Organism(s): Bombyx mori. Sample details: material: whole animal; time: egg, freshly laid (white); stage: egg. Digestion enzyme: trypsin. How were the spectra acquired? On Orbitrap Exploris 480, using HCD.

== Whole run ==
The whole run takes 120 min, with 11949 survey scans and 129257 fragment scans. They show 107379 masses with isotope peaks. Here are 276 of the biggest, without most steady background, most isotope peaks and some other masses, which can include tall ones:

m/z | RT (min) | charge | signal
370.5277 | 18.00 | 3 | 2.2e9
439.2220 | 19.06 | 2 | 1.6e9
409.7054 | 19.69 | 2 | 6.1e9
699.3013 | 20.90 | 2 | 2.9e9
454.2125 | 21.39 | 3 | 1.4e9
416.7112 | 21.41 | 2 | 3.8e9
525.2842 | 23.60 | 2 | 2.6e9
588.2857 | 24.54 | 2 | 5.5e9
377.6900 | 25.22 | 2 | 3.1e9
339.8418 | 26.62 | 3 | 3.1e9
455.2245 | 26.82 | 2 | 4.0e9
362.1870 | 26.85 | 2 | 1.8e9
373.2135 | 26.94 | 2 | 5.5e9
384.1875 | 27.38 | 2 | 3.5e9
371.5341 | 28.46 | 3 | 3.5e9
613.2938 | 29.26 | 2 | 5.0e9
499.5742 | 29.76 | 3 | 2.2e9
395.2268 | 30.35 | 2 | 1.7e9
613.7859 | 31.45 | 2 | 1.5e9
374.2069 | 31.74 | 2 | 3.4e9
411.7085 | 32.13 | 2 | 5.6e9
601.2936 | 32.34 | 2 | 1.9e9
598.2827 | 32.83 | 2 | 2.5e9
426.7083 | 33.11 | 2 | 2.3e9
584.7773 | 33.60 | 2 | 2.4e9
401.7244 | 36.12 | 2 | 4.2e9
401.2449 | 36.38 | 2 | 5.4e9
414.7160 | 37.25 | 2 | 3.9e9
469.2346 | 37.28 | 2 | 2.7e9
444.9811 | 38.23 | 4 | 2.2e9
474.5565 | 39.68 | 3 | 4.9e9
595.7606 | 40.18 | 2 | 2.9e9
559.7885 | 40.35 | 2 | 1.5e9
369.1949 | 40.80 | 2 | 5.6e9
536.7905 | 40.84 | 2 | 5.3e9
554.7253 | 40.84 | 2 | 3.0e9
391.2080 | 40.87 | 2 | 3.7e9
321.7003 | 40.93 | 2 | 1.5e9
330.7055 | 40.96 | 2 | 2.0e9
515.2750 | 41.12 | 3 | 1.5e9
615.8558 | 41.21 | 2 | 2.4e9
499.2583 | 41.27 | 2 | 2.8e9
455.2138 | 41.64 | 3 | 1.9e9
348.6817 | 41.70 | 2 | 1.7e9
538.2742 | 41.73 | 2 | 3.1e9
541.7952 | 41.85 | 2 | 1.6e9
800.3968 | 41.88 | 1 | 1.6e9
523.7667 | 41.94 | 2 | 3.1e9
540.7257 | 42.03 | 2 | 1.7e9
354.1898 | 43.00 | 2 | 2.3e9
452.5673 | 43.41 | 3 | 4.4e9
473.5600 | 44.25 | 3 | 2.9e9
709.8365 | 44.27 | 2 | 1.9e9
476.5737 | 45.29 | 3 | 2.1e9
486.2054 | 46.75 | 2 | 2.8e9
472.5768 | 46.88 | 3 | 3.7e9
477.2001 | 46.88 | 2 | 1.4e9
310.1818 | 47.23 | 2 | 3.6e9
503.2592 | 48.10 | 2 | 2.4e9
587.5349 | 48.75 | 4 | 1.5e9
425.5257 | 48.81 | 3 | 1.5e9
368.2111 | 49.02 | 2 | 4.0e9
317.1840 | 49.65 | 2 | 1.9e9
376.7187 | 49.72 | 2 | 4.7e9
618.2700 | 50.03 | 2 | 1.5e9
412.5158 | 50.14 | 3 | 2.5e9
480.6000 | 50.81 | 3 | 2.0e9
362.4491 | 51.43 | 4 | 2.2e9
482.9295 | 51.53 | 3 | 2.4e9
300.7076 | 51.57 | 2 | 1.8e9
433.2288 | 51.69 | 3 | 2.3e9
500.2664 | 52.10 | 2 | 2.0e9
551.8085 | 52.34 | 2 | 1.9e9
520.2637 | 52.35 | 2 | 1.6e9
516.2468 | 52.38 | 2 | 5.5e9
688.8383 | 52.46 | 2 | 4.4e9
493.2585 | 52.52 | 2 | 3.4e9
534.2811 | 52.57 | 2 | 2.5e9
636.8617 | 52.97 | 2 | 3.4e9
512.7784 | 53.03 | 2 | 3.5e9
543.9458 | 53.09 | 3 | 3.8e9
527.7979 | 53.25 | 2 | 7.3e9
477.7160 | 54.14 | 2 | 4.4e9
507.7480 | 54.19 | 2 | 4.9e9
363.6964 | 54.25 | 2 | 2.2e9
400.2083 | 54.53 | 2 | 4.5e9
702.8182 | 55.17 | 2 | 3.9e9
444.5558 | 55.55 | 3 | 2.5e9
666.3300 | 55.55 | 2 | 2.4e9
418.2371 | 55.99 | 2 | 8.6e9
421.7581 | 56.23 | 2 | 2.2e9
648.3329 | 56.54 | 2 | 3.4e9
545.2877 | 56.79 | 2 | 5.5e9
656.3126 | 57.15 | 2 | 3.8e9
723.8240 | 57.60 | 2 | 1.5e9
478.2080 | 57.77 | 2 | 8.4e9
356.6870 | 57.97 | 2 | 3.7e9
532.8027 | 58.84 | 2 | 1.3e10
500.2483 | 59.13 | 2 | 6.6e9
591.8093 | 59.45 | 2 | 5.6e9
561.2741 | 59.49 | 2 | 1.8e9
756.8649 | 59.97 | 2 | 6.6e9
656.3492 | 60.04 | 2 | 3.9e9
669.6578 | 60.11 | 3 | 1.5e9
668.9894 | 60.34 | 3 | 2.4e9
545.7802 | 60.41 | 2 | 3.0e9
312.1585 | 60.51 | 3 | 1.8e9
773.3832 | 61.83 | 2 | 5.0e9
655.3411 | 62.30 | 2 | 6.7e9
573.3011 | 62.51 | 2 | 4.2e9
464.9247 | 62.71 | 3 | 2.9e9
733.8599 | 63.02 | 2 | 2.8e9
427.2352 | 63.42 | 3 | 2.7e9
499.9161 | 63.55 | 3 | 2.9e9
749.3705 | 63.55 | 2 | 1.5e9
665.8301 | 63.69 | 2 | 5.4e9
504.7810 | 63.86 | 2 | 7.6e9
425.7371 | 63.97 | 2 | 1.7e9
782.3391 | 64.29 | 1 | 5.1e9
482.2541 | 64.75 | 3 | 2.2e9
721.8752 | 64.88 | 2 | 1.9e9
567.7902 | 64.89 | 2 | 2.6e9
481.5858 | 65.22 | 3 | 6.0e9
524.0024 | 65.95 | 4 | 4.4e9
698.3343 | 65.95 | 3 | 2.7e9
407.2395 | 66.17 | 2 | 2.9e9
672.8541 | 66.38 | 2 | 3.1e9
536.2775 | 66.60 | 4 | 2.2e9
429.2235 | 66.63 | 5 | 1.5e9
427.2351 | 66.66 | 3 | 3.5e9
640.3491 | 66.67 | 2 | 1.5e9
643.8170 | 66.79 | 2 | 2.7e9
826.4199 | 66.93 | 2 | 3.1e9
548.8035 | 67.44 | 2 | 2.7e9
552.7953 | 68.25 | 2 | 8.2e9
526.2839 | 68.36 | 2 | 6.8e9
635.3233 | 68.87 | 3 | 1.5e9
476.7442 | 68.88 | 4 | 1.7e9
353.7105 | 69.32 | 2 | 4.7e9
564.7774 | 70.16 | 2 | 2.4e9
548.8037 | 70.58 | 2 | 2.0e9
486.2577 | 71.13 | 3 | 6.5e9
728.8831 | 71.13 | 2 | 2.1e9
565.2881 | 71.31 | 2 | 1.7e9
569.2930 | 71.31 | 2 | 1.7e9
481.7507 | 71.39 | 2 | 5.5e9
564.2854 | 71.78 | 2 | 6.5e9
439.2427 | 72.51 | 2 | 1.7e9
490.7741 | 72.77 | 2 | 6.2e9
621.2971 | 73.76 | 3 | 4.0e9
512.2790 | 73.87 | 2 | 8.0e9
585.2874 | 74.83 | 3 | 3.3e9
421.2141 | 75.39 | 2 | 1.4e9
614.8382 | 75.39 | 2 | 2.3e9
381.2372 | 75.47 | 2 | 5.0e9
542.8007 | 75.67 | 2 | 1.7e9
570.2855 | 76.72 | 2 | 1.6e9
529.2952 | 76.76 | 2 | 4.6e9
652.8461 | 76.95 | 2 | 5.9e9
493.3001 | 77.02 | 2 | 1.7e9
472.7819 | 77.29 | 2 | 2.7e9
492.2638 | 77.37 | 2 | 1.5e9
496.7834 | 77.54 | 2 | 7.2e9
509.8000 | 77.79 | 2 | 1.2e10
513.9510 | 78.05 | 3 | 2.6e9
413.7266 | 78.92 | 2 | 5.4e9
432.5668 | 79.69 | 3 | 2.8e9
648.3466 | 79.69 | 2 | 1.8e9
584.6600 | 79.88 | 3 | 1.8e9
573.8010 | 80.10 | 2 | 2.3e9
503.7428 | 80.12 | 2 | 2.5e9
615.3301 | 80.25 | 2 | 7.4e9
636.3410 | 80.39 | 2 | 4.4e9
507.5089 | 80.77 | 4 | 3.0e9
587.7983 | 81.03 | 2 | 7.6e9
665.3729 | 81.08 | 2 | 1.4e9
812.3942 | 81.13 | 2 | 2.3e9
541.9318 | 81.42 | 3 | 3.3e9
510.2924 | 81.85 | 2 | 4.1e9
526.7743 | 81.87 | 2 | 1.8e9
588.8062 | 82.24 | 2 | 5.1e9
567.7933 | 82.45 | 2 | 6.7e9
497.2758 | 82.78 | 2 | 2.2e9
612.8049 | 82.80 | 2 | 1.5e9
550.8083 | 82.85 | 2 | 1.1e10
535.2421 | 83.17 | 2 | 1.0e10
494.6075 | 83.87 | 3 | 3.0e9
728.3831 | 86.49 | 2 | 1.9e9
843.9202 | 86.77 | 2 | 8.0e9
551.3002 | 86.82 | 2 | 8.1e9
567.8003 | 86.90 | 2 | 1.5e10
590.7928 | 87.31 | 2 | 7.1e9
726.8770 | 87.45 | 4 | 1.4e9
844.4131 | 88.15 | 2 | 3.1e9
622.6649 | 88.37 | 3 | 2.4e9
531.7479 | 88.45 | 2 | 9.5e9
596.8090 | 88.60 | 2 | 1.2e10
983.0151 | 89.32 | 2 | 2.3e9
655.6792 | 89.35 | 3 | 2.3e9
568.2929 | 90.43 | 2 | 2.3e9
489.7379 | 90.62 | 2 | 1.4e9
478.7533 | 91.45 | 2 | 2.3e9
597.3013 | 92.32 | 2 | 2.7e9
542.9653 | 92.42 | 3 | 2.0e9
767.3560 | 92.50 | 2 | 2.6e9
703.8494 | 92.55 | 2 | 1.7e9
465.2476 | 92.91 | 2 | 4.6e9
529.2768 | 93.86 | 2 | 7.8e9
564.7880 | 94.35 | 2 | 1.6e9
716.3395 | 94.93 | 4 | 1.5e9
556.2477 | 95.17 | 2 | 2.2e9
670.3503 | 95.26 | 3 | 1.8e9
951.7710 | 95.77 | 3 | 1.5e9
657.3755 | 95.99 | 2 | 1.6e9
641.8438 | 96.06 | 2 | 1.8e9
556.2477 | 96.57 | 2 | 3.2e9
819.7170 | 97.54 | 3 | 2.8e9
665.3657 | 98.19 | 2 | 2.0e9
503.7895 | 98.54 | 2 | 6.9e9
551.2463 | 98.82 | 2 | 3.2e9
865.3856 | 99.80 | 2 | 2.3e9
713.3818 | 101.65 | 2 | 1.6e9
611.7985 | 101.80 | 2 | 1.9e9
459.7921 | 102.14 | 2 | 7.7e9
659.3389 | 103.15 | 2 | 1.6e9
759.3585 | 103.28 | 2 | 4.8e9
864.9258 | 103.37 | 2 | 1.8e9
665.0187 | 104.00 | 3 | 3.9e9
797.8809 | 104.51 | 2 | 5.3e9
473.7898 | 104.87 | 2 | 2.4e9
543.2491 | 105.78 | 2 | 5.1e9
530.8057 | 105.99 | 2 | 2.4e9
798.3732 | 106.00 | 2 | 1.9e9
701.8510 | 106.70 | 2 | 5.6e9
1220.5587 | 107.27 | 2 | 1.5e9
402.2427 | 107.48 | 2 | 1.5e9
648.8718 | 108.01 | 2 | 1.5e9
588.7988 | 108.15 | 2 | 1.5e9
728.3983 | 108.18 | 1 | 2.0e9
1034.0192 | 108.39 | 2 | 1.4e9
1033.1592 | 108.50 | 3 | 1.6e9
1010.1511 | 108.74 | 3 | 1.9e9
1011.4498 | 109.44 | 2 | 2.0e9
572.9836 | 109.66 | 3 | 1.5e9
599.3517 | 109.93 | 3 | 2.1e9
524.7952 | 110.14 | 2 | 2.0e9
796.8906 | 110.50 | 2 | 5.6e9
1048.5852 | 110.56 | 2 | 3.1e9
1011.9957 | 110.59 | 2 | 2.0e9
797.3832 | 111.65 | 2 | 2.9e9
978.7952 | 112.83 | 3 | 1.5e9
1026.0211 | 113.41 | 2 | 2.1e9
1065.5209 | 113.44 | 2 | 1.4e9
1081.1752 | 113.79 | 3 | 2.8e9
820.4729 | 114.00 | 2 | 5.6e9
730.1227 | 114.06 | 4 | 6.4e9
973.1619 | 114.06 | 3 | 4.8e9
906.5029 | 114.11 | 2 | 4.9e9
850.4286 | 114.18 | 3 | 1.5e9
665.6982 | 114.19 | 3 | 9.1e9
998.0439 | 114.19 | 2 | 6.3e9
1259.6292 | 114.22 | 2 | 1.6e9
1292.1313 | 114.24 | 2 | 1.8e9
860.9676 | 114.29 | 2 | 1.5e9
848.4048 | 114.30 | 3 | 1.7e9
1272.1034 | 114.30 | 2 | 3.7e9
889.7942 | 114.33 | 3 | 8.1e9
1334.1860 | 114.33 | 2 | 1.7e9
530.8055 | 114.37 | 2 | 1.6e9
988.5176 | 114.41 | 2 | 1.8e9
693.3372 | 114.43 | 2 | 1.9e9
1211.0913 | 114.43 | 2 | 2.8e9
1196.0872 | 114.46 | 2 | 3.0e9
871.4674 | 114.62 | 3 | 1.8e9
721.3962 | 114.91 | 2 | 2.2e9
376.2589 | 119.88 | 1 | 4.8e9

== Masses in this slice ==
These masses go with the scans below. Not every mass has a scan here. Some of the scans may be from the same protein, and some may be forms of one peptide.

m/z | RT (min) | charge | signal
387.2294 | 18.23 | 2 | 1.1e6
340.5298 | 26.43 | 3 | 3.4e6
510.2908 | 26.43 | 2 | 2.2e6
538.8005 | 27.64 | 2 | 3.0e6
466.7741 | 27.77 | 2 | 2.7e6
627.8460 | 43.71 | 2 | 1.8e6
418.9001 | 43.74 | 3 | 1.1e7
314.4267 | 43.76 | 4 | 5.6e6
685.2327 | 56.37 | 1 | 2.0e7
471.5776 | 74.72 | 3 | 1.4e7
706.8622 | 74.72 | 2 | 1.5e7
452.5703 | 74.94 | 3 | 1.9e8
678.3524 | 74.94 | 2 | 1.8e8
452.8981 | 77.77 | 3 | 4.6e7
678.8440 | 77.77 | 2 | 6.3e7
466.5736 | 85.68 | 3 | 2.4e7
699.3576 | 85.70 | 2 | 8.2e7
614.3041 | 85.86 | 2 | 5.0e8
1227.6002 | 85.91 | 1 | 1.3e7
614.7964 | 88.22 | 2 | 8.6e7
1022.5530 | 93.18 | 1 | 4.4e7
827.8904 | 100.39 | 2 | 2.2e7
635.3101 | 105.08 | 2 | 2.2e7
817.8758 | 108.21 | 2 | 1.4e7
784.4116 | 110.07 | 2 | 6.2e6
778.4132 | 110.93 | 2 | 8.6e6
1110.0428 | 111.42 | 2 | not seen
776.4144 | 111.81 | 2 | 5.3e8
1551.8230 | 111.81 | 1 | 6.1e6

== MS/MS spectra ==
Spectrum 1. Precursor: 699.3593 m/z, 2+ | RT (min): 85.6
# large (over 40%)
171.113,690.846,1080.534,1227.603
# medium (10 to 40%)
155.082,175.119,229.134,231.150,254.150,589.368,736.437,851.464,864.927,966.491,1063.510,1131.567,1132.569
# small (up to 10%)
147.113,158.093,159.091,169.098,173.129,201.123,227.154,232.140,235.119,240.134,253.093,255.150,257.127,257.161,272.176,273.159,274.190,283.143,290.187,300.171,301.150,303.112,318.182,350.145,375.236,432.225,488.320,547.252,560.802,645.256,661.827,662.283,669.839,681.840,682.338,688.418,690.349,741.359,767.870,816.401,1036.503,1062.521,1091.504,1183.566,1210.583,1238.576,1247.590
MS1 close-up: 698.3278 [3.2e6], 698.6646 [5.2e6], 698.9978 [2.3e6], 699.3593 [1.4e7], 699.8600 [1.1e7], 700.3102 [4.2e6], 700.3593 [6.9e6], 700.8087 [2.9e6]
Interpreted peaks: y1-NH3 (158.09) | b1 (171.11) | int(TV-CO) (173.13) | y1 (175.12) | int(TV) (201.12) | y2-NH3 (257.16) | y2 (274.19) | a2 (290.19) | b2-H2O (300.17) | b2 (318.18) | y3 (375.24) | b3 (432.23) | y4 (488.32) | b4 (547.25) | y5 (589.37) | b5-NH3 (645.26) | b5 (662.28) | p-H2O^2 (690.35) | p-NH3^2 (690.85) | y6 (736.44) | y7 (851.46) | y8 (966.49) | y9-H2O (1062.52) | y9-NH3 (1063.51) | y9 (1080.53) | y10-NH3 (1210.58) | y10 (1227.60)
Possible identities: {"[+42.0106]-KFNDDFTLTVR": 0.90}
Source protein: Apolipophorin protein (I, G1UIS8)

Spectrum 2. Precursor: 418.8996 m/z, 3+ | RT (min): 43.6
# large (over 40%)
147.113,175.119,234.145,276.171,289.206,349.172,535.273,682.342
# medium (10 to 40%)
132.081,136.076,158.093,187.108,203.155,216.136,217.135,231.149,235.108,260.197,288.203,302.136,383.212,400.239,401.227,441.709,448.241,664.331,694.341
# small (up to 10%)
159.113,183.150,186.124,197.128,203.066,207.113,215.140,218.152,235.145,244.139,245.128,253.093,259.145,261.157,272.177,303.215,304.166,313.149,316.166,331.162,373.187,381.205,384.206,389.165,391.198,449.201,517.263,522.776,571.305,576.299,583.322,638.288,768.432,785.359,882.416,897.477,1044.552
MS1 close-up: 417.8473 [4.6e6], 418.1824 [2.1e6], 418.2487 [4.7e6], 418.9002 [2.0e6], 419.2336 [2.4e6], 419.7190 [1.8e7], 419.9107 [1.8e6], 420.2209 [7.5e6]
Interpreted peaks: y1 (147.11) | a2 (183.15) | y2 (260.20) | y9^3 (381.21) | y8^2 (522.78) | y9^2 (571.31) | y5 (583.32) | y6 (768.43) | y7 (897.48) | y8 (1044.55)
Possible identities: {"LPFEK[+57.0215]AHDIK": 0.35}
Source protein: Apolipophorin protein (I, G1UIS8), if the peptide is right

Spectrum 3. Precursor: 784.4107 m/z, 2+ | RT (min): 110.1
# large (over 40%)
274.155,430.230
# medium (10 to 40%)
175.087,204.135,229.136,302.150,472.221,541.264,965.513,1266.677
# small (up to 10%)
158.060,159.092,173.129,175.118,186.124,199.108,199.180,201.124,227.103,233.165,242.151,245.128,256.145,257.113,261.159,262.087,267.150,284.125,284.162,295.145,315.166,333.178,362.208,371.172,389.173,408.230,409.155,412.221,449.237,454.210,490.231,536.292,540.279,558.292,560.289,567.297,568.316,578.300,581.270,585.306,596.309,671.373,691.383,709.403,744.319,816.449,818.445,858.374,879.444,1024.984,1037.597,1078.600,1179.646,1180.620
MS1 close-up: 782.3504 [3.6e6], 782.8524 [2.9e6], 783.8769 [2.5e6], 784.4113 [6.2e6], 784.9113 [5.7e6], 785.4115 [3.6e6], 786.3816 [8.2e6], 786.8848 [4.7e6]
Interpreted peaks: immonium W (159.09) | a1 (175.09) | y2-H2O (186.12) | int(PE-CO) (199.11) | y2 (204.14) | int(PE) (227.10) | int(IF-CO) (233.17) | int(LQ) (242.15) | int(IF) (261.16) | int(FF-CO) (267.15) | a2 (274.16) | int(PEG) (284.13) | int(FF) (295.15) | b2 (302.15) | y3-H2O (315.17) | y3 (333.18) | int(TIF) (362.21) | b3-H2O (371.17) | int(IFF) (408.23) | y4-H2O (412.22) | y4 (430.23) | int(STIF) (449.24) | b4-H2O (472.22) | b4 (490.23) | int(FFLQ) (536.29) | y5-H2O (540.28) | y5-NH3 (541.26) | y5 (558.29) | b5-H2O (585.31) | y6 (671.37) | y7 (818.45) | b7-H2O (879.44) | y8 (965.51) | y9 (1078.60) | y10 (1179.65) | y11 (1266.68)
Possible identities: {"W[+15.9949]VSTIFFLQPEGK": 0.70}
Source protein: Apolipophorin protein (I, G1UIS8), if the peptide is right

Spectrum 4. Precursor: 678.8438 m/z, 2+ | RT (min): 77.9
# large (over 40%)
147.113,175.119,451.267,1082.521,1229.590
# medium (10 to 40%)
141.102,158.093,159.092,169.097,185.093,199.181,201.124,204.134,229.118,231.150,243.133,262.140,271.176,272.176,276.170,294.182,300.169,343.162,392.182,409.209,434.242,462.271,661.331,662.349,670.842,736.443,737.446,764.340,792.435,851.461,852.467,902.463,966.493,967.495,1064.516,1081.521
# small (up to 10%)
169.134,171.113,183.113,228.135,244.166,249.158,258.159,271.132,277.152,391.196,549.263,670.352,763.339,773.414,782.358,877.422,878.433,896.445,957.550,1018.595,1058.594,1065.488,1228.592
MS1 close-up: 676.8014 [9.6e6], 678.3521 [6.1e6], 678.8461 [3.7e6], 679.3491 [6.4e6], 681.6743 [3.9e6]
Relative to scan 1, this peptide measures about 41.03 Da lighter. Recurring here: that scan's y1, y6, y7 and y8. Shifted by that mass: that scan's b3 to 391.20.
Interpreted peaks: y1-NH3 (158.09) | y1 (175.12) | b2-H2O (258.16) | b2 (276.17) | b3 (391.20) | y6 (736.44) | y7 (851.46) | y8 (966.49) | b9-H2O (1065.49) | y9 (1081.52) | y10 (1228.59)
Possible identities: {"KFN[+0.9840]DDFTLTVR": 0.99}
Source protein: Apolipophorin protein (I, G1UIS8)

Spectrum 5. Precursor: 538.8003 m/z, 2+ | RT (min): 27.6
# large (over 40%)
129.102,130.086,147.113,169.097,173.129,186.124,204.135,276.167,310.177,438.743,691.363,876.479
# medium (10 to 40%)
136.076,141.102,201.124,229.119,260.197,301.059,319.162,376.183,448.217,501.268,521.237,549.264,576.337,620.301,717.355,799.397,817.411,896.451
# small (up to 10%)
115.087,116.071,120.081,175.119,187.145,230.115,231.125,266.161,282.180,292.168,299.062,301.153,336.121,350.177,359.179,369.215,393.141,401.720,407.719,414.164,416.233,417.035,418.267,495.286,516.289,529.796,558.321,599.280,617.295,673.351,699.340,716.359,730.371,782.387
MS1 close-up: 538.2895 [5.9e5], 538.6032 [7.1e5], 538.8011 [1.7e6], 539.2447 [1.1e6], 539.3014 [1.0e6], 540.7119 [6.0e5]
Interpreted peaks: y1-H2O (129.10) | y1-NH3 (130.09) | y1 (147.11) | a2 (173.13) | b2 (201.12) | y2 (260.20) | b3-NH3 (369.22) | y4 (418.27) | y8^2 (438.74) | y9^2 (495.29) | b4 (501.27) | p-H2O^2 (529.80) | y6-H2O (558.32) | y6 (576.34) | y7-H2O (673.35) | y7 (691.36) | b7 (716.36) | b8-H2O (799.40) | b8 (817.41) | y8 (876.48)
Possible identities: {"SLK[+57.0215]DGTGTIK": 0.75}
Source protein: Apolipophorin protein (I, G1UIS8), if the peptide is right

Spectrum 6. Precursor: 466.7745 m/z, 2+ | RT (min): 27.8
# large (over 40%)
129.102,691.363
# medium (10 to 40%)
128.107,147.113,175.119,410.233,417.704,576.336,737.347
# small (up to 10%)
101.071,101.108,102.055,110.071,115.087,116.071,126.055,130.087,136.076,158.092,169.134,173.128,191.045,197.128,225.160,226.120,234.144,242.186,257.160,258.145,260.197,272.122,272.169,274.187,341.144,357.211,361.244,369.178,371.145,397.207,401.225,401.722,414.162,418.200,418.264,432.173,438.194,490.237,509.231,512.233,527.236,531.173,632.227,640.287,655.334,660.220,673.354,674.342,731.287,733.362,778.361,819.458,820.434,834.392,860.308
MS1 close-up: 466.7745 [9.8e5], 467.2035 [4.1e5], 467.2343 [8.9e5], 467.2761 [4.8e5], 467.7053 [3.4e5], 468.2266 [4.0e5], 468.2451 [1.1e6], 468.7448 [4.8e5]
Interpreted peaks: immonium K (101.11) | y1-H2O (129.10) | y1-NH3 (130.09) | y1 (147.11) | b2-NH3 (225.16) | b2 (242.19) | b5^2 (258.15) | y2 (260.20) | b3 (357.21) | y3 (361.24) | b4-NH3 (397.21) | y8-H2O^2 (401.23) | y8-NH3^2 (401.72) | y8^2 (410.23) | y4 (418.26) | y6 (576.34) | b7 (673.35) | y7-NH3 (674.34) | y7 (691.36) | y8 (819.46)
Possible identities: {"LKDGTGTIK": 0.99}
Source protein: Apolipophorin protein (I, G1UIS8)

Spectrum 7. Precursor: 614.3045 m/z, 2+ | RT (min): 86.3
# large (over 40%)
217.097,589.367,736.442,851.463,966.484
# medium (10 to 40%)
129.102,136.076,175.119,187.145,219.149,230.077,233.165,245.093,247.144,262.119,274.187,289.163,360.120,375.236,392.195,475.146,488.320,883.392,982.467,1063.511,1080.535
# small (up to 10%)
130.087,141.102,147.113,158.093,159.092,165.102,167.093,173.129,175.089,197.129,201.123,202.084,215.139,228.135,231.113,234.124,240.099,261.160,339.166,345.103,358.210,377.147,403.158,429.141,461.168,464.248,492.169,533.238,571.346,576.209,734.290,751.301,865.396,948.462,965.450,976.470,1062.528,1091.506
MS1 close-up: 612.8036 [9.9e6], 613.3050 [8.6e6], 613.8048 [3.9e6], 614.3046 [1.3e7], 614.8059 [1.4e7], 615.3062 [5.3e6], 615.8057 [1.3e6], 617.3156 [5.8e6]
Compared with scan 4, the neutral mass is about 129.08 Da lighter. Shared peaks include scan 4's y1, y6, y7 and y8. Moved by the same mass: scan 4's b3 to 262.12 (b2 here).
Interpreted peaks: y1-NH3 (158.09) | int(TV-CO) (173.13) | y1 (175.12) | int(TL-CO) (187.15) | int(TL-H2O) (197.13) | int(TV) (201.12) | int(ND-CO) (202.08) | int(TL) (215.14) | int(ND) (230.08) | a2 (234.12) | b2-NH3 (245.09) | b2 (262.12) | y2 (274.19) | int(NDD) (345.10) | y3-NH3 (358.21) | b3-NH3 (360.12) | y3 (375.24) | b3 (377.15) | b4-NH3 (475.15) | y4 (488.32) | b4 (492.17) | y5 (589.37) | y6 (736.44) | y7 (851.46) | y8 (966.48) | y9-H2O (1062.53) | y9-NH3 (1063.51) | y9 (1080.54)
Possible identities: {"FNDDFTLTVR": 0.99}
Source protein: Apolipophorin protein (I, G1UIS8)

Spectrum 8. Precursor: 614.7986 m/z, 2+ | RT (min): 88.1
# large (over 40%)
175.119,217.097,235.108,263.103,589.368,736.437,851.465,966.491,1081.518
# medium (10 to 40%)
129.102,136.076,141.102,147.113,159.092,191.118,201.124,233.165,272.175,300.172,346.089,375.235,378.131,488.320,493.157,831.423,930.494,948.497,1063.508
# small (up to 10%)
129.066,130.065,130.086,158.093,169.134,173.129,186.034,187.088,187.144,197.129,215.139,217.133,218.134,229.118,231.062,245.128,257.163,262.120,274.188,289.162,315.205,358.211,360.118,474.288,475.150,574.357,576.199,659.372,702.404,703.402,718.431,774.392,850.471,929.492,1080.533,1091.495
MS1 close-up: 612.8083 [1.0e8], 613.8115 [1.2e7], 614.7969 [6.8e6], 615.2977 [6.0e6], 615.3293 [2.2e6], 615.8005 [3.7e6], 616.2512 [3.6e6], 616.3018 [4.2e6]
Compared with scan 7, the neutral mass is about 0.99 Da heavier. Recurring here: that scan's y1, y2, y3, y4, y5, y6, y7 and y8. Moved by the same mass: scan 7's b2 to 263.10, b3 to 378.13, b4 to 493.16, y9 to 1081.52.
Interpreted peaks: y1-NH3 (158.09) | int(TV-CO) (173.13) | y1 (175.12) | int(TL-CO) (187.14) | int(TL-H2O) (197.13) | int(TV) (201.12) | int(TL) (215.14) | int(N[+0.9840]D) (231.06) | a2 (235.11) | y2-NH3 (257.16) | b2 (263.10) | y2 (274.19) | int(N[+0.9840]DD) (346.09) | y3-NH3 (358.21) | b3-H2O (360.12) | y3 (375.24) | b3 (378.13) | b4-H2O (475.15) | y4 (488.32) | b4 (493.16) | y5 (589.37) | y6-H2O (718.43) | y6 (736.44) | y7 (851.47) | y8 (966.49) | y9-H2O (1063.51) | y9 (1081.52)
Possible identities: {"FN[+0.9840]DDFTLTVR": 0.98}
Source protein: Apolipophorin protein (I, G1UIS8)

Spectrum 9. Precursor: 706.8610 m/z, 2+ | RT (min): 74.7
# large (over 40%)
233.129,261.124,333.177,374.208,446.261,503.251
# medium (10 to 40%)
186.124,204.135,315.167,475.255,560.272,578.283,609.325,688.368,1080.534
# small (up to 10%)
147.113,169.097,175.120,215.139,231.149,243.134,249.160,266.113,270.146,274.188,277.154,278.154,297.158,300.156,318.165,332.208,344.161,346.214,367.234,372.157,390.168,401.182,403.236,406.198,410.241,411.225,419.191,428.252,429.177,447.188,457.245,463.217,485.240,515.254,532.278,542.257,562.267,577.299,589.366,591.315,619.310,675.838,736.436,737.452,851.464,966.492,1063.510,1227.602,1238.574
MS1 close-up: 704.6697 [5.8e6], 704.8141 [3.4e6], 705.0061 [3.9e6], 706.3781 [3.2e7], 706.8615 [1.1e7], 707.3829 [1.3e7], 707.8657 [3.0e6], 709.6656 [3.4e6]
Interpreted peaks: y1 (175.12) | y2 (274.19) | b4 (562.27) | y5 (589.37) | y6 (736.44) | y7 (851.46) | y8 (966.49) | y9-NH3 (1063.51) | y9 (1080.53) | y10 (1227.60)
Possible identities: {"K[+57.0215]FNDDFTLTVR": 0.40}
Source protein: Apolipophorin protein (I, G1UIS8), if the peptide is right

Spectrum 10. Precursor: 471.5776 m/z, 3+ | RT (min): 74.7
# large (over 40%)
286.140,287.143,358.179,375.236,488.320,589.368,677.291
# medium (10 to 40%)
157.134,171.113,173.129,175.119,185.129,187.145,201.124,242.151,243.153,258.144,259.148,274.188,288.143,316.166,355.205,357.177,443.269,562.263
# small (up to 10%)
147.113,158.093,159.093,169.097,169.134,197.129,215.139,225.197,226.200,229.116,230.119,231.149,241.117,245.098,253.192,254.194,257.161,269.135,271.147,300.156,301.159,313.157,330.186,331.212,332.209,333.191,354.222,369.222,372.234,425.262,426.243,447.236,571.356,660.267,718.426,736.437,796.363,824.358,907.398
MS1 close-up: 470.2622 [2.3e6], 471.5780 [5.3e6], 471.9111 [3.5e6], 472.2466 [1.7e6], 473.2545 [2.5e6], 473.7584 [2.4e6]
Interpreted peaks: y1-NH3 (158.09) | int(TV-CO) (173.13) | y1 (175.12) | int(TL-CO) (187.15) | int(TL-H2O) (197.13) | int(TV) (201.12) | int(TL) (215.14) | y2-NH3 (257.16) | y2 (274.19) | b2-NH3 (316.17) | b2 (333.19) | y3 (375.24) | b3 (447.24) | y4 (488.32) | b4 (562.26) | y5-H2O (571.36) | y5 (589.37) | b5-NH3 (660.27) | b5 (677.29) | y6-H2O (718.43) | y6 (736.44) | a6 (796.36) | b6 (824.36) | b7-H2O (907.40)
Possible identities: {"K[+57.0215]FNDDFTLTVR": 0.45, "[+57.0215]-KFNDDFTLTVR": 0.30}
Positional isomers that this scan does not fully resolve.
Source protein: Apolipophorin protein (I, G1UIS8), if the peptide is right

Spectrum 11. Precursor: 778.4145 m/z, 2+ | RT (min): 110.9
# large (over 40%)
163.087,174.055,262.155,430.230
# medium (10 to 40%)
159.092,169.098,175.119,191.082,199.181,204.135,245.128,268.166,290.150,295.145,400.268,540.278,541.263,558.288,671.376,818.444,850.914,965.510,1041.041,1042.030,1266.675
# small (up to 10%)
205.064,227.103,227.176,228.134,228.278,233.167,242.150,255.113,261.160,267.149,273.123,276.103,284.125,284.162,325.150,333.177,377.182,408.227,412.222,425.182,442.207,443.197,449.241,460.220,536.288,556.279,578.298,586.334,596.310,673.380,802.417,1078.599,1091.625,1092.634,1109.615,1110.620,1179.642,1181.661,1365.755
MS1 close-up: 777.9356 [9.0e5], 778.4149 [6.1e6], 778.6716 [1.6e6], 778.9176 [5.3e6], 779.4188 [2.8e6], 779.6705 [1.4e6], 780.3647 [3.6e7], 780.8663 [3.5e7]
Interpreted peaks: immonium W (159.09) | a1 (163.09) | y2 (204.14) | int(PE) (227.10) | int(IF-CO) (233.17) | int(LQ) (242.15) | int(IF) (261.16) | a2 (262.16) | int(FF-CO) (267.15) | int(PEG) (284.13) | b2 (290.15) | int(FF) (295.15) | y3 (333.18) | b3 (377.18) | int(IFF) (408.23) | y4-H2O (412.22) | y4 (430.23) | int(STIF) (449.24) | b4-H2O (460.22) | int(FFLQ) (536.29) | y5-H2O (540.28) | y5-NH3 (541.26) | y5 (558.29) | y6 (671.38) | y7 (818.44) | y8 (965.51) | y9 (1078.60) | y10 (1179.64) | y11 (1266.68) | y12 (1365.76)
Possible identities: {"W[+3.9949]VSTIFFLQPEGK": 0.90}
Source protein: Apolipophorin protein (I, G1UIS8)

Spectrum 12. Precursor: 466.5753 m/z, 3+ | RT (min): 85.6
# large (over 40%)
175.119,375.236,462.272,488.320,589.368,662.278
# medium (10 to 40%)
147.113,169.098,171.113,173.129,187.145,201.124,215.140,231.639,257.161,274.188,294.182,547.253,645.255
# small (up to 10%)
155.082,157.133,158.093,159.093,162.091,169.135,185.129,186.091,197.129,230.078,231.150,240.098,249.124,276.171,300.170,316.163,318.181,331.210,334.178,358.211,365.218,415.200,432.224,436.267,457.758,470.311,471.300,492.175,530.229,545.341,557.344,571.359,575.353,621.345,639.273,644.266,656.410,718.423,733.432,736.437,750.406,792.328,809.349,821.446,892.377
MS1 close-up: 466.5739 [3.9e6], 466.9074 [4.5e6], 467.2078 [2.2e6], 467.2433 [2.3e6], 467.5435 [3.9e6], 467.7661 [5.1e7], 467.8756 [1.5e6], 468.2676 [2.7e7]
Same neutral mass as scan 1, at another charge and at about the same time. Recurring here: scan 1's b4, b5, y1, y2, y3, y4, y5 and y6.
Interpreted peaks: y1-NH3 (158.09) | b1 (171.11) | int(TV-CO) (173.13) | y1 (175.12) | int(TL-CO) (187.15) | int(TL-H2O) (197.13) | int(TV) (201.12) | int(TL) (215.14) | int(ND) (230.08) | int(FT) (249.12) | y2-NH3 (257.16) | y2 (274.19) | b2-H2O (300.17) | b2 (318.18) | y3-NH3 (358.21) | y3 (375.24) | b3-NH3 (415.20) | b3 (432.22) | y4-H2O (470.31) | y4 (488.32) | int(FNDD) (492.18) | b4-NH3 (530.23) | b4 (547.25) | y5-H2O (571.36) | y5 (589.37) | b5-H2O (644.27) | b5-NH3 (645.26) | b5 (662.28) | y6-H2O (718.42) | y6 (736.44) | b6-NH3 (792.33) | b6 (809.35) | b7-H2O (892.38)
Possible identities: {"[+42.0106]-KFNDDFTLTVR": 0.90}
Source protein: Apolipophorin protein (I, G1UIS8)

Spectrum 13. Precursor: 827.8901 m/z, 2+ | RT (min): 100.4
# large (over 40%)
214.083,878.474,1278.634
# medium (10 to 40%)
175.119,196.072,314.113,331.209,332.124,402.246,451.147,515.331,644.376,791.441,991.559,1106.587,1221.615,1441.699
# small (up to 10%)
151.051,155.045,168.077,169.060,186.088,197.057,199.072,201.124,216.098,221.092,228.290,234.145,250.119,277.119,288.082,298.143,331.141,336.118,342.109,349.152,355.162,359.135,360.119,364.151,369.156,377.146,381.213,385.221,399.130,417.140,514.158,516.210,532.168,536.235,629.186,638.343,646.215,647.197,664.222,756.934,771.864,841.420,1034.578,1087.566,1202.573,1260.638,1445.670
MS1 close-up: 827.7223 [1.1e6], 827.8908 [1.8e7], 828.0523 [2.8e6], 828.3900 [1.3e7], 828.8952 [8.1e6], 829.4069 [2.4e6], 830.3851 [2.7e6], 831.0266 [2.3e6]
Interpreted peaks: no assignments
Possible identities: no confident match

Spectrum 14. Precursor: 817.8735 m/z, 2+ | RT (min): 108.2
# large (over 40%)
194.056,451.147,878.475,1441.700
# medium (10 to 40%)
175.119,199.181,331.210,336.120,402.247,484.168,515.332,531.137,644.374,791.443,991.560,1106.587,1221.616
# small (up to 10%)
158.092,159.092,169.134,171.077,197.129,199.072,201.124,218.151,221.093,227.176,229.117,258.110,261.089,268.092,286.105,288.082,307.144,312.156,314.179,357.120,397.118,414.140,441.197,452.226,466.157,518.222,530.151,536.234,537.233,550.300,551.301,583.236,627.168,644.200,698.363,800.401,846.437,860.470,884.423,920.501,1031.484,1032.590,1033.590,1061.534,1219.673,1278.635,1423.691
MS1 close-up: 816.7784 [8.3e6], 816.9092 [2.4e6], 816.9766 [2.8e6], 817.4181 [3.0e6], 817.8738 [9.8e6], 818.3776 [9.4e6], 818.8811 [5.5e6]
Interpreted peaks: no assignments
Possible identities: no confident match

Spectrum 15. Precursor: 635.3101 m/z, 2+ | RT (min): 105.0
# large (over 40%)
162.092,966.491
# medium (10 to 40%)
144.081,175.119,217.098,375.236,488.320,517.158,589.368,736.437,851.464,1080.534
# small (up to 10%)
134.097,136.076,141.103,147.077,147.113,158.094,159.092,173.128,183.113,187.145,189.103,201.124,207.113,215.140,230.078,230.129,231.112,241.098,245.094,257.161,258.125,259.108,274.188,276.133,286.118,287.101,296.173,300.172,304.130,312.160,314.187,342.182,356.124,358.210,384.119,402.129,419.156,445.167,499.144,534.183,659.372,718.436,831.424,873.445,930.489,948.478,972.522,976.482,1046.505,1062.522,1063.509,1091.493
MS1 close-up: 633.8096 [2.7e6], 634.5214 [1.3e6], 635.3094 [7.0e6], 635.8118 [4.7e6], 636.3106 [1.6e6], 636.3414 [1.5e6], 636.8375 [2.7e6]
Against scan 7, this peptide measures about 42.01 Da heavier. Recurring here: scan 7's y2, y3, y4, y5, y6, y7, y8 and y9. Shifted by that mass: that scan's b2 to 304.13, b3 to 419.16, b4 to 534.18.
Interpreted peaks: y1-NH3 (158.09) | a1 (162.09) | int(TV-CO) (173.13) | y1 (175.12) | int(TV-H2O) (183.11) | int(TL-CO) (187.15) | int(TV) (201.12) | int(TL) (215.14) | int(ND) (230.08) | y2-NH3 (257.16) | y2 (274.19) | a2 (276.13) | b2-H2O (286.12) | b2-NH3 (287.10) | b2 (304.13) | y3-NH3 (358.21) | y3 (375.24) | b3-NH3 (402.13) | b3 (419.16) | y4 (488.32) | b4-NH3 (517.16) | b4 (534.18) | y5 (589.37) | y6 (736.44) | y7 (851.46) | y8-H2O (948.48) | y8 (966.49) | y9-H2O (1062.52) | y9-NH3 (1063.51) | y9 (1080.53)
Possible identities: {"[+42.0106]-FNDDFTLTVR": 0.50}
Source protein: Apolipophorin protein (I, G1UIS8), if the peptide is right

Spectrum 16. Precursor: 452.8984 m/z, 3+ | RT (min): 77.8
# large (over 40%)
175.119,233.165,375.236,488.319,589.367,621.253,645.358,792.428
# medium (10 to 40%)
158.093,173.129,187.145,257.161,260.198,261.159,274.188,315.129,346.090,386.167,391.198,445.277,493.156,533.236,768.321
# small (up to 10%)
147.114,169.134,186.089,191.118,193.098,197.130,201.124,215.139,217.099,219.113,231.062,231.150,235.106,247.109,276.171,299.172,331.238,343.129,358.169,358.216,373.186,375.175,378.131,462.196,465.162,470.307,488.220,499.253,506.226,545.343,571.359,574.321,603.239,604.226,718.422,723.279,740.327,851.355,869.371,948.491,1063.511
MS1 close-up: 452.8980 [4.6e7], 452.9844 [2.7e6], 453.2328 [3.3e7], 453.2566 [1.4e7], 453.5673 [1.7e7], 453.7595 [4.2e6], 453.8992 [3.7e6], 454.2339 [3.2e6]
Same neutral mass as scan 4, in a different charge state and at about the same time. The peaks in common include that scan's b2, b3 and y1.
Interpreted peaks: y1-NH3 (158.09) | int(TV-CO) (173.13) | y1 (175.12) | int(TL-CO) (187.15) | int(TL-H2O) (197.13) | int(TV) (201.12) | int(TL) (215.14) | int(N[+0.9840]D) (231.06) | y2-NH3 (257.16) | y2 (274.19) | b2 (276.17) | int(N[+0.9840]DD) (346.09) | b3-H2O (373.19) | y3 (375.24) | int(FN[+0.9840]D) (378.13) | b3 (391.20) | y4-H2O (470.31) | b4-H2O (488.22) | y4 (488.32) | int(FN[+0.9840]DD) (493.16) | b4 (506.23) | y5-H2O (571.36) | y5 (589.37) | b5-H2O (603.24) | b5-NH3 (604.23) | b5 (621.25) | y6-H2O (718.42) | a6 (740.33) | b6 (768.32) | b7-H2O (851.36) | b7 (869.37) | y9-H2O (1063.51)
Possible identities: {"KFN[+0.9840]DDFTLTVR": 0.99}
Source protein: Apolipophorin protein (I, G1UIS8)

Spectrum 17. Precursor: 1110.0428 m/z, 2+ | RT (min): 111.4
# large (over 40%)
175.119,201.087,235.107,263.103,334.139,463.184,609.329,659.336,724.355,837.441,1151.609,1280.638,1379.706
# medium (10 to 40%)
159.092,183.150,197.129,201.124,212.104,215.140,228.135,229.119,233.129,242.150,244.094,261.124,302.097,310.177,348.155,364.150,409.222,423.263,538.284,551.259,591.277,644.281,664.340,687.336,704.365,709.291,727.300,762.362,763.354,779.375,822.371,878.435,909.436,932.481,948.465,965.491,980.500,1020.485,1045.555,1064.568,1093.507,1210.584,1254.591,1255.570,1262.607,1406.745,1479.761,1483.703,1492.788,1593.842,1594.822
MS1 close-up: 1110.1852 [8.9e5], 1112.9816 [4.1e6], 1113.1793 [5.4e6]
Interpreted peaks: int(TL-H2O) (197.13) | int(AE) (201.09) | int(VE-CO) (201.12) | int(TL) (215.14) | int(VQ) (228.14) | int(VE) (229.12) | a2 (235.11) | int(QI) (242.15) | b2 (263.10) | int(N[+0.9840]AD) (302.10) | y2 (310.18) | b3 (334.14) | int(FAE) (348.16) | int(AEY) (364.15) | y3 (423.26) | b4 (463.18) | y4 (538.28) | y5 (609.33) | b6-H2O (709.29) | y6 (724.36) | b6 (727.30) | b7-H2O (822.37) | y7 (837.44) | y8-NH3 (948.47) | y8 (965.49) | y9 (1064.57) | y10 (1151.61) | b11 (1254.59) | y11-H2O (1262.61) | y11 (1280.64) | y12 (1379.71) | y13 (1492.79) | y14 (1593.84)
Possible identities: {"DFAEYTLVESVQIN[+0.9840]ADLYK": 0.99}
Source protein: Apolipophorin protein (I, G1UIS8)

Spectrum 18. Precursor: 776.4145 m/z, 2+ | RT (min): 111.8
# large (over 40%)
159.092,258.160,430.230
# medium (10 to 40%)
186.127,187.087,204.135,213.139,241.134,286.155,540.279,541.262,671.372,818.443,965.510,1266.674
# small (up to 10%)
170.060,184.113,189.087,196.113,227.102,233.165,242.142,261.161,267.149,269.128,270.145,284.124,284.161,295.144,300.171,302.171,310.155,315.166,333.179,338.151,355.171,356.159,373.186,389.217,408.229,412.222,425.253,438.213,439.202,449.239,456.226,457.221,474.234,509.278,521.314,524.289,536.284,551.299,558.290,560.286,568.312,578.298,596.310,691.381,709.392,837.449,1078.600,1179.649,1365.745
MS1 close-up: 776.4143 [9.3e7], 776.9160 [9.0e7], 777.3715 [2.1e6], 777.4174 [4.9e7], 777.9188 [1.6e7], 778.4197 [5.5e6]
Against scan 11, the neutral mass is about 4.00 Da lighter. The peaks in common include that scan's y5, y6, y7, y8, y9, y10, y11 and y12. Moved by the same mass: scan 11's b2 to 286.16, b3 to 373.19.
Interpreted peaks: immonium W (159.09) | int(ST) (189.09) | y2 (204.14) | int(PE) (227.10) | int(IF-CO) (233.17) | a2 (258.16) | int(IF) (261.16) | int(FF-CO) (267.15) | int(PEG) (284.12) | int(STI-H2O) (284.16) | b2 (286.16) | int(FF) (295.14) | int(STI) (302.17) | y3-H2O (315.17) | y3 (333.18) | b3 (373.19) | int(FLQ) (389.22) | int(IFF) (408.23) | y4-H2O (412.22) | y4 (430.23) | int(STIF) (449.24) | b4-H2O (456.23) | b4 (474.23) | int(TIFF) (509.28) | int(IFFL) (521.31) | int(FFLQ) (536.28) | y5-H2O (540.28) | y5-NH3 (541.26) | y5 (558.29) | y6 (671.37) | y7 (818.44) | y8 (965.51) | y9 (1078.60) | y10 (1179.65) | y11 (1266.67) | y12 (1365.75)
Possible identities: {"WVSTIFFLQPEGK": 0.99}
Source protein: Apolipophorin protein (I, G1UIS8)

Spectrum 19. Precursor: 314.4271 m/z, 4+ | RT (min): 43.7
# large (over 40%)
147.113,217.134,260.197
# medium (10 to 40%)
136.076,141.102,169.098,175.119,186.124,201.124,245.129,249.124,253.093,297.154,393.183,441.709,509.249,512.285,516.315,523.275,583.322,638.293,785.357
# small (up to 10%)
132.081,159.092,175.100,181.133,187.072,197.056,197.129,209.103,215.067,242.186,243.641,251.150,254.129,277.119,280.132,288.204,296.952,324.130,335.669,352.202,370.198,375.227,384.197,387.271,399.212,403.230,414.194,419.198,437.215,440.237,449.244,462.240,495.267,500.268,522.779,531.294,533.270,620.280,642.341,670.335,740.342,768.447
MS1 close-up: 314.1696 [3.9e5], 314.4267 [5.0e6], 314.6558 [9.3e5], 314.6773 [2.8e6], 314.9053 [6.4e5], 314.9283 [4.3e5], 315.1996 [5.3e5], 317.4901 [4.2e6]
Interpreted peaks: y1 (147.11) | y2-H2O (242.19) | y2 (260.20) | int(AHD) (324.13) | b9^3 (370.20) | y3 (375.23) | int(AHDI) (437.22) | y7-H2O^2 (440.24) | y7^2 (449.24) | int(K[+57.0215]AHD) (509.25) | y4 (512.29) | y8^2 (522.78) | int(FEK[+57.0215]A) (533.27) | y5 (583.32)
Possible identities: {"LPFEK[+57.0215]AHDIK": 0.70}
Source protein: Apolipophorin protein (I, G1UIS8), if the peptide is right

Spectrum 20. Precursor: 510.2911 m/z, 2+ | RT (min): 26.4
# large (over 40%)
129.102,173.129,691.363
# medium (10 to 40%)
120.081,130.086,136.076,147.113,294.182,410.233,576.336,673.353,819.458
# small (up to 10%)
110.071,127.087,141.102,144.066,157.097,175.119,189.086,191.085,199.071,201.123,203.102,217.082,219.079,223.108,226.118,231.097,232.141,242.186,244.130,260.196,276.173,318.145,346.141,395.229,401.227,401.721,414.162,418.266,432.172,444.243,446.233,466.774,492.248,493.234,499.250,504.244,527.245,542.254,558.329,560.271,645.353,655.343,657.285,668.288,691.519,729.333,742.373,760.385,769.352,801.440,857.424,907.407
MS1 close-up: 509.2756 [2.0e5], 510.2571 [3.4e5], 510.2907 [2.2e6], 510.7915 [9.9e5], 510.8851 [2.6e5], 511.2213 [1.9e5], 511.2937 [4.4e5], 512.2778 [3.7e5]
Compared with scan 6, this peptide measures about 87.03 Da heavier. Shared peaks include that scan's y1, y2, y4, y6, y7, y8 and y8^2. Moved by the same mass: scan 6's b3 to 444.24 (b4 here), b7 to 760.39 (b8 here).
Interpreted peaks: y1-H2O (129.10) | y1-NH3 (130.09) | y1 (147.11) | a2 (173.13) | b2 (201.12) | y2-H2O (242.19) | int(KD) (244.13) | y2 (260.20) | y8-H2O^2 (401.23) | y8-NH3^2 (401.72) | y8^2 (410.23) | y4 (418.27) | b4 (444.24) | y9^2 (466.77) | y6-H2O (558.33) | y6 (576.34) | y7-H2O (673.35) | y7 (691.36) | b8-H2O (742.37) | b8 (760.39) | y8-H2O (801.44) | y8 (819.46)
Possible identities: {"SLKDGTGTIK": 0.99}
Source protein: Apolipophorin protein (I, G1UIS8)

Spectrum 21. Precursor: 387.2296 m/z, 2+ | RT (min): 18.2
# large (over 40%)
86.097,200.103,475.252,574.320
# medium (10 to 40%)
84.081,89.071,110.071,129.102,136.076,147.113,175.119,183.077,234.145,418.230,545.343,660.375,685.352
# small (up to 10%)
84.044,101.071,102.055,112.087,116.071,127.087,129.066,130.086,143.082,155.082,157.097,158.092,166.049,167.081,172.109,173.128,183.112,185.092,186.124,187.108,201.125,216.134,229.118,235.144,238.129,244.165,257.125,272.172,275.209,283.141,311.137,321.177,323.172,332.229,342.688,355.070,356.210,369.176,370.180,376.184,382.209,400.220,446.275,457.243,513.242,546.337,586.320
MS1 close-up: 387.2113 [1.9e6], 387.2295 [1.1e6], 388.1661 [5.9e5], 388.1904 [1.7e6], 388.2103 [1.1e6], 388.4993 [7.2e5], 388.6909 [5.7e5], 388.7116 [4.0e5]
Interpreted peaks: immonium K-NH3 (84.08) | immonium L/I (86.10) | y1-H2O (129.10) | y1-NH3 (130.09) | y1 (147.11) | a2 (201.13) | b2 (229.12) | y2 (275.21) | y3 (332.23) | y4 (446.28) | y5 (545.34) | y6 (660.38)
Possible identities: {"IDVNGKK": 0.95}
Source protein: Apolipophorin protein (I, G1UIS8)

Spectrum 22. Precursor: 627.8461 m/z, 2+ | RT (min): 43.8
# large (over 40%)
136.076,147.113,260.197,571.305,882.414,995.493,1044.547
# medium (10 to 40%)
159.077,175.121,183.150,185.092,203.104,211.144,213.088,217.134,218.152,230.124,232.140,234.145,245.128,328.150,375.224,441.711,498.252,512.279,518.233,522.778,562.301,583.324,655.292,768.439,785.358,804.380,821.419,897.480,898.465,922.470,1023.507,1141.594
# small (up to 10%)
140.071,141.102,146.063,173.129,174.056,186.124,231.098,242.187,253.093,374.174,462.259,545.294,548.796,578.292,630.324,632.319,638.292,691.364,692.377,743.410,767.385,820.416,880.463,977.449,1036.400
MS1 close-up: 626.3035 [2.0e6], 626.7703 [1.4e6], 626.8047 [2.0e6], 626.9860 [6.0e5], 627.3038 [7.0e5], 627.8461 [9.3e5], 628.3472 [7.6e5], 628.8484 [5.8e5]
Interpreted peaks: y1 (147.11) | a2 (183.15) | b2 (211.14) | int(PF-CO) (217.13) | y2-H2O (242.19) | int(PF) (245.13) | int(HD) (253.09) | y2 (260.20) | int(PFE) (374.17) | y3 (375.22) | b8^2 (498.25) | y4 (512.28) | y8^2 (522.78) | y9-H2O^2 (562.30) | y9^2 (571.31) | y5 (583.32) | int(PFEK[+57.0215]A) (630.32) | b6 (743.41) | int(PFEK[+57.0215]AH) (767.39) | y6 (768.44) | b7 (880.46) | y7 (897.48) | b8 (995.49) | y8 (1044.55) | y9 (1141.59)
Possible identities: {"LPFEK[+57.0215]AHDIK": 0.90}
Source protein: Apolipophorin protein (I, G1UIS8)

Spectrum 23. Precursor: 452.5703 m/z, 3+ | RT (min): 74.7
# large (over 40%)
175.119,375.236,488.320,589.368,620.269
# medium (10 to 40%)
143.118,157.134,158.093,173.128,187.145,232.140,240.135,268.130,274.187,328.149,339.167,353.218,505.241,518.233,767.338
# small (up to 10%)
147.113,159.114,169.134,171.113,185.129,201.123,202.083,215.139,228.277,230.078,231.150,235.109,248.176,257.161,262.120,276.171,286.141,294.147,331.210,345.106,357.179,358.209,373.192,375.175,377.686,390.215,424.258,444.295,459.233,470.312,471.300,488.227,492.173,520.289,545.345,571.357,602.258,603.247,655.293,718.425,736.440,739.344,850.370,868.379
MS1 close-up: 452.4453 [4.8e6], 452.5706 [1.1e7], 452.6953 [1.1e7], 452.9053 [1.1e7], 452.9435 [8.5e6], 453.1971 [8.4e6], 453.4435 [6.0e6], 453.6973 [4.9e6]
Compared with scan 4, this peptide measures about 0.98 Da lighter. Shared peaks include that scan's b2, y1 and y6. Shifted by that mass: scan 4's b3 to 390.22.
Interpreted peaks: y1-NH3 (158.09) | int(TV-CO) (173.13) | y1 (175.12) | int(TL-CO) (187.15) | int(TV) (201.12) | int(ND-CO) (202.08) | int(TL) (215.14) | int(ND) (230.08) | a2 (248.18) | y2-NH3 (257.16) | int(FN) (262.12) | y2 (274.19) | b2 (276.17) | int(NDD) (345.11) | y3-NH3 (358.21) | b3-NH3 (373.19) | y3 (375.24) | b3 (390.22) | y4-H2O (470.31) | y4 (488.32) | int(FNDD) (492.17) | b4 (505.24) | y5-H2O (571.36) | y5 (589.37) | b5-H2O (602.26) | b5-NH3 (603.25) | b5 (620.27) | y6-H2O (718.43) | y6 (736.44) | a6 (739.34) | b6 (767.34) | b7-H2O (850.37) | b7 (868.38)
Possible identities: {"KFNDDFTLTVR": 0.99}
Source protein: Apolipophorin protein (I, G1UIS8)

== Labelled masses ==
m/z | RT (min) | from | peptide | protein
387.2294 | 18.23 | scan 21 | IDVNGKK | I
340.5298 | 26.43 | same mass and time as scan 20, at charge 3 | SLKDGTGTIK | I
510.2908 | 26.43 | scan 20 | SLKDGTGTIK | I
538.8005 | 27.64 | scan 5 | SLK[+57.0215]DGTGTIK (uncertain) | I, if the peptide is right
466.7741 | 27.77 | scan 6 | LKDGTGTIK | I
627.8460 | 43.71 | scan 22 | LPFEK[+57.0215]AHDIK | I
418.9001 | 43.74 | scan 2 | LPFEK[+57.0215]AHDIK (only a guess) | I, if the peptide is right
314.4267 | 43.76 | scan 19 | LPFEK[+57.0215]AHDIK (uncertain) | I, if the peptide is right
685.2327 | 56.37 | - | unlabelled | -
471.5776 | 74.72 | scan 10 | K[+57.0215]FNDDFTLTVR (only a guess) | I, if the peptide is right
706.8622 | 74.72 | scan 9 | K[+57.0215]FNDDFTLTVR (only a guess) | I, if the peptide is right
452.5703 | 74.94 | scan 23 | KFNDDFTLTVR | I
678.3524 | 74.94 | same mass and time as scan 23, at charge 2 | KFNDDFTLTVR | I
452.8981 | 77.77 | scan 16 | KFN[+0.9840]DDFTLTVR | I
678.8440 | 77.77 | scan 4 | KFN[+0.9840]DDFTLTVR | I
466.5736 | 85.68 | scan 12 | [+42.0106]-KFNDDFTLTVR | I
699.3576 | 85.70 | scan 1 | [+42.0106]-KFNDDFTLTVR | I
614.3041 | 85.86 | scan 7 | FNDDFTLTVR | I
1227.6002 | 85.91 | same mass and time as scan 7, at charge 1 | FNDDFTLTVR | I
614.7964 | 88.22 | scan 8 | FN[+0.9840]DDFTLTVR | I
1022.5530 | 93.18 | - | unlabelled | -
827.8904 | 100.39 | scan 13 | unlabelled | -
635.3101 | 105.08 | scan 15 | [+42.0106]-FNDDFTLTVR (uncertain) | I, if the peptide is right
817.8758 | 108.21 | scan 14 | unlabelled | -
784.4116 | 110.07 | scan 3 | W[+15.9949]VSTIFFLQPEGK (uncertain) | I, if the peptide is right
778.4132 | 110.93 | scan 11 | W[+3.9949]VSTIFFLQPEGK | I
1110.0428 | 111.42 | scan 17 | DFAEYTLVESVQIN[+0.9840]ADLYK | I
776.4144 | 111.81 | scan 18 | WVSTIFFLQPEGK | I
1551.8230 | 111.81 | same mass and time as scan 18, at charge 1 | WVSTIFFLQPEGK | I

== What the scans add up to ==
- Scans 1, 4, 6, 7, 8, 11, 12, 16, 17, 18, 20, 21, 22 and 23: 8 peptides of Apolipophorin protein (I, G1UIS8). These scans cover residues 1700-1769 of its 3317 residues. Scans 2, 3, 5, 9, 10, 15 and 19 may belong here too.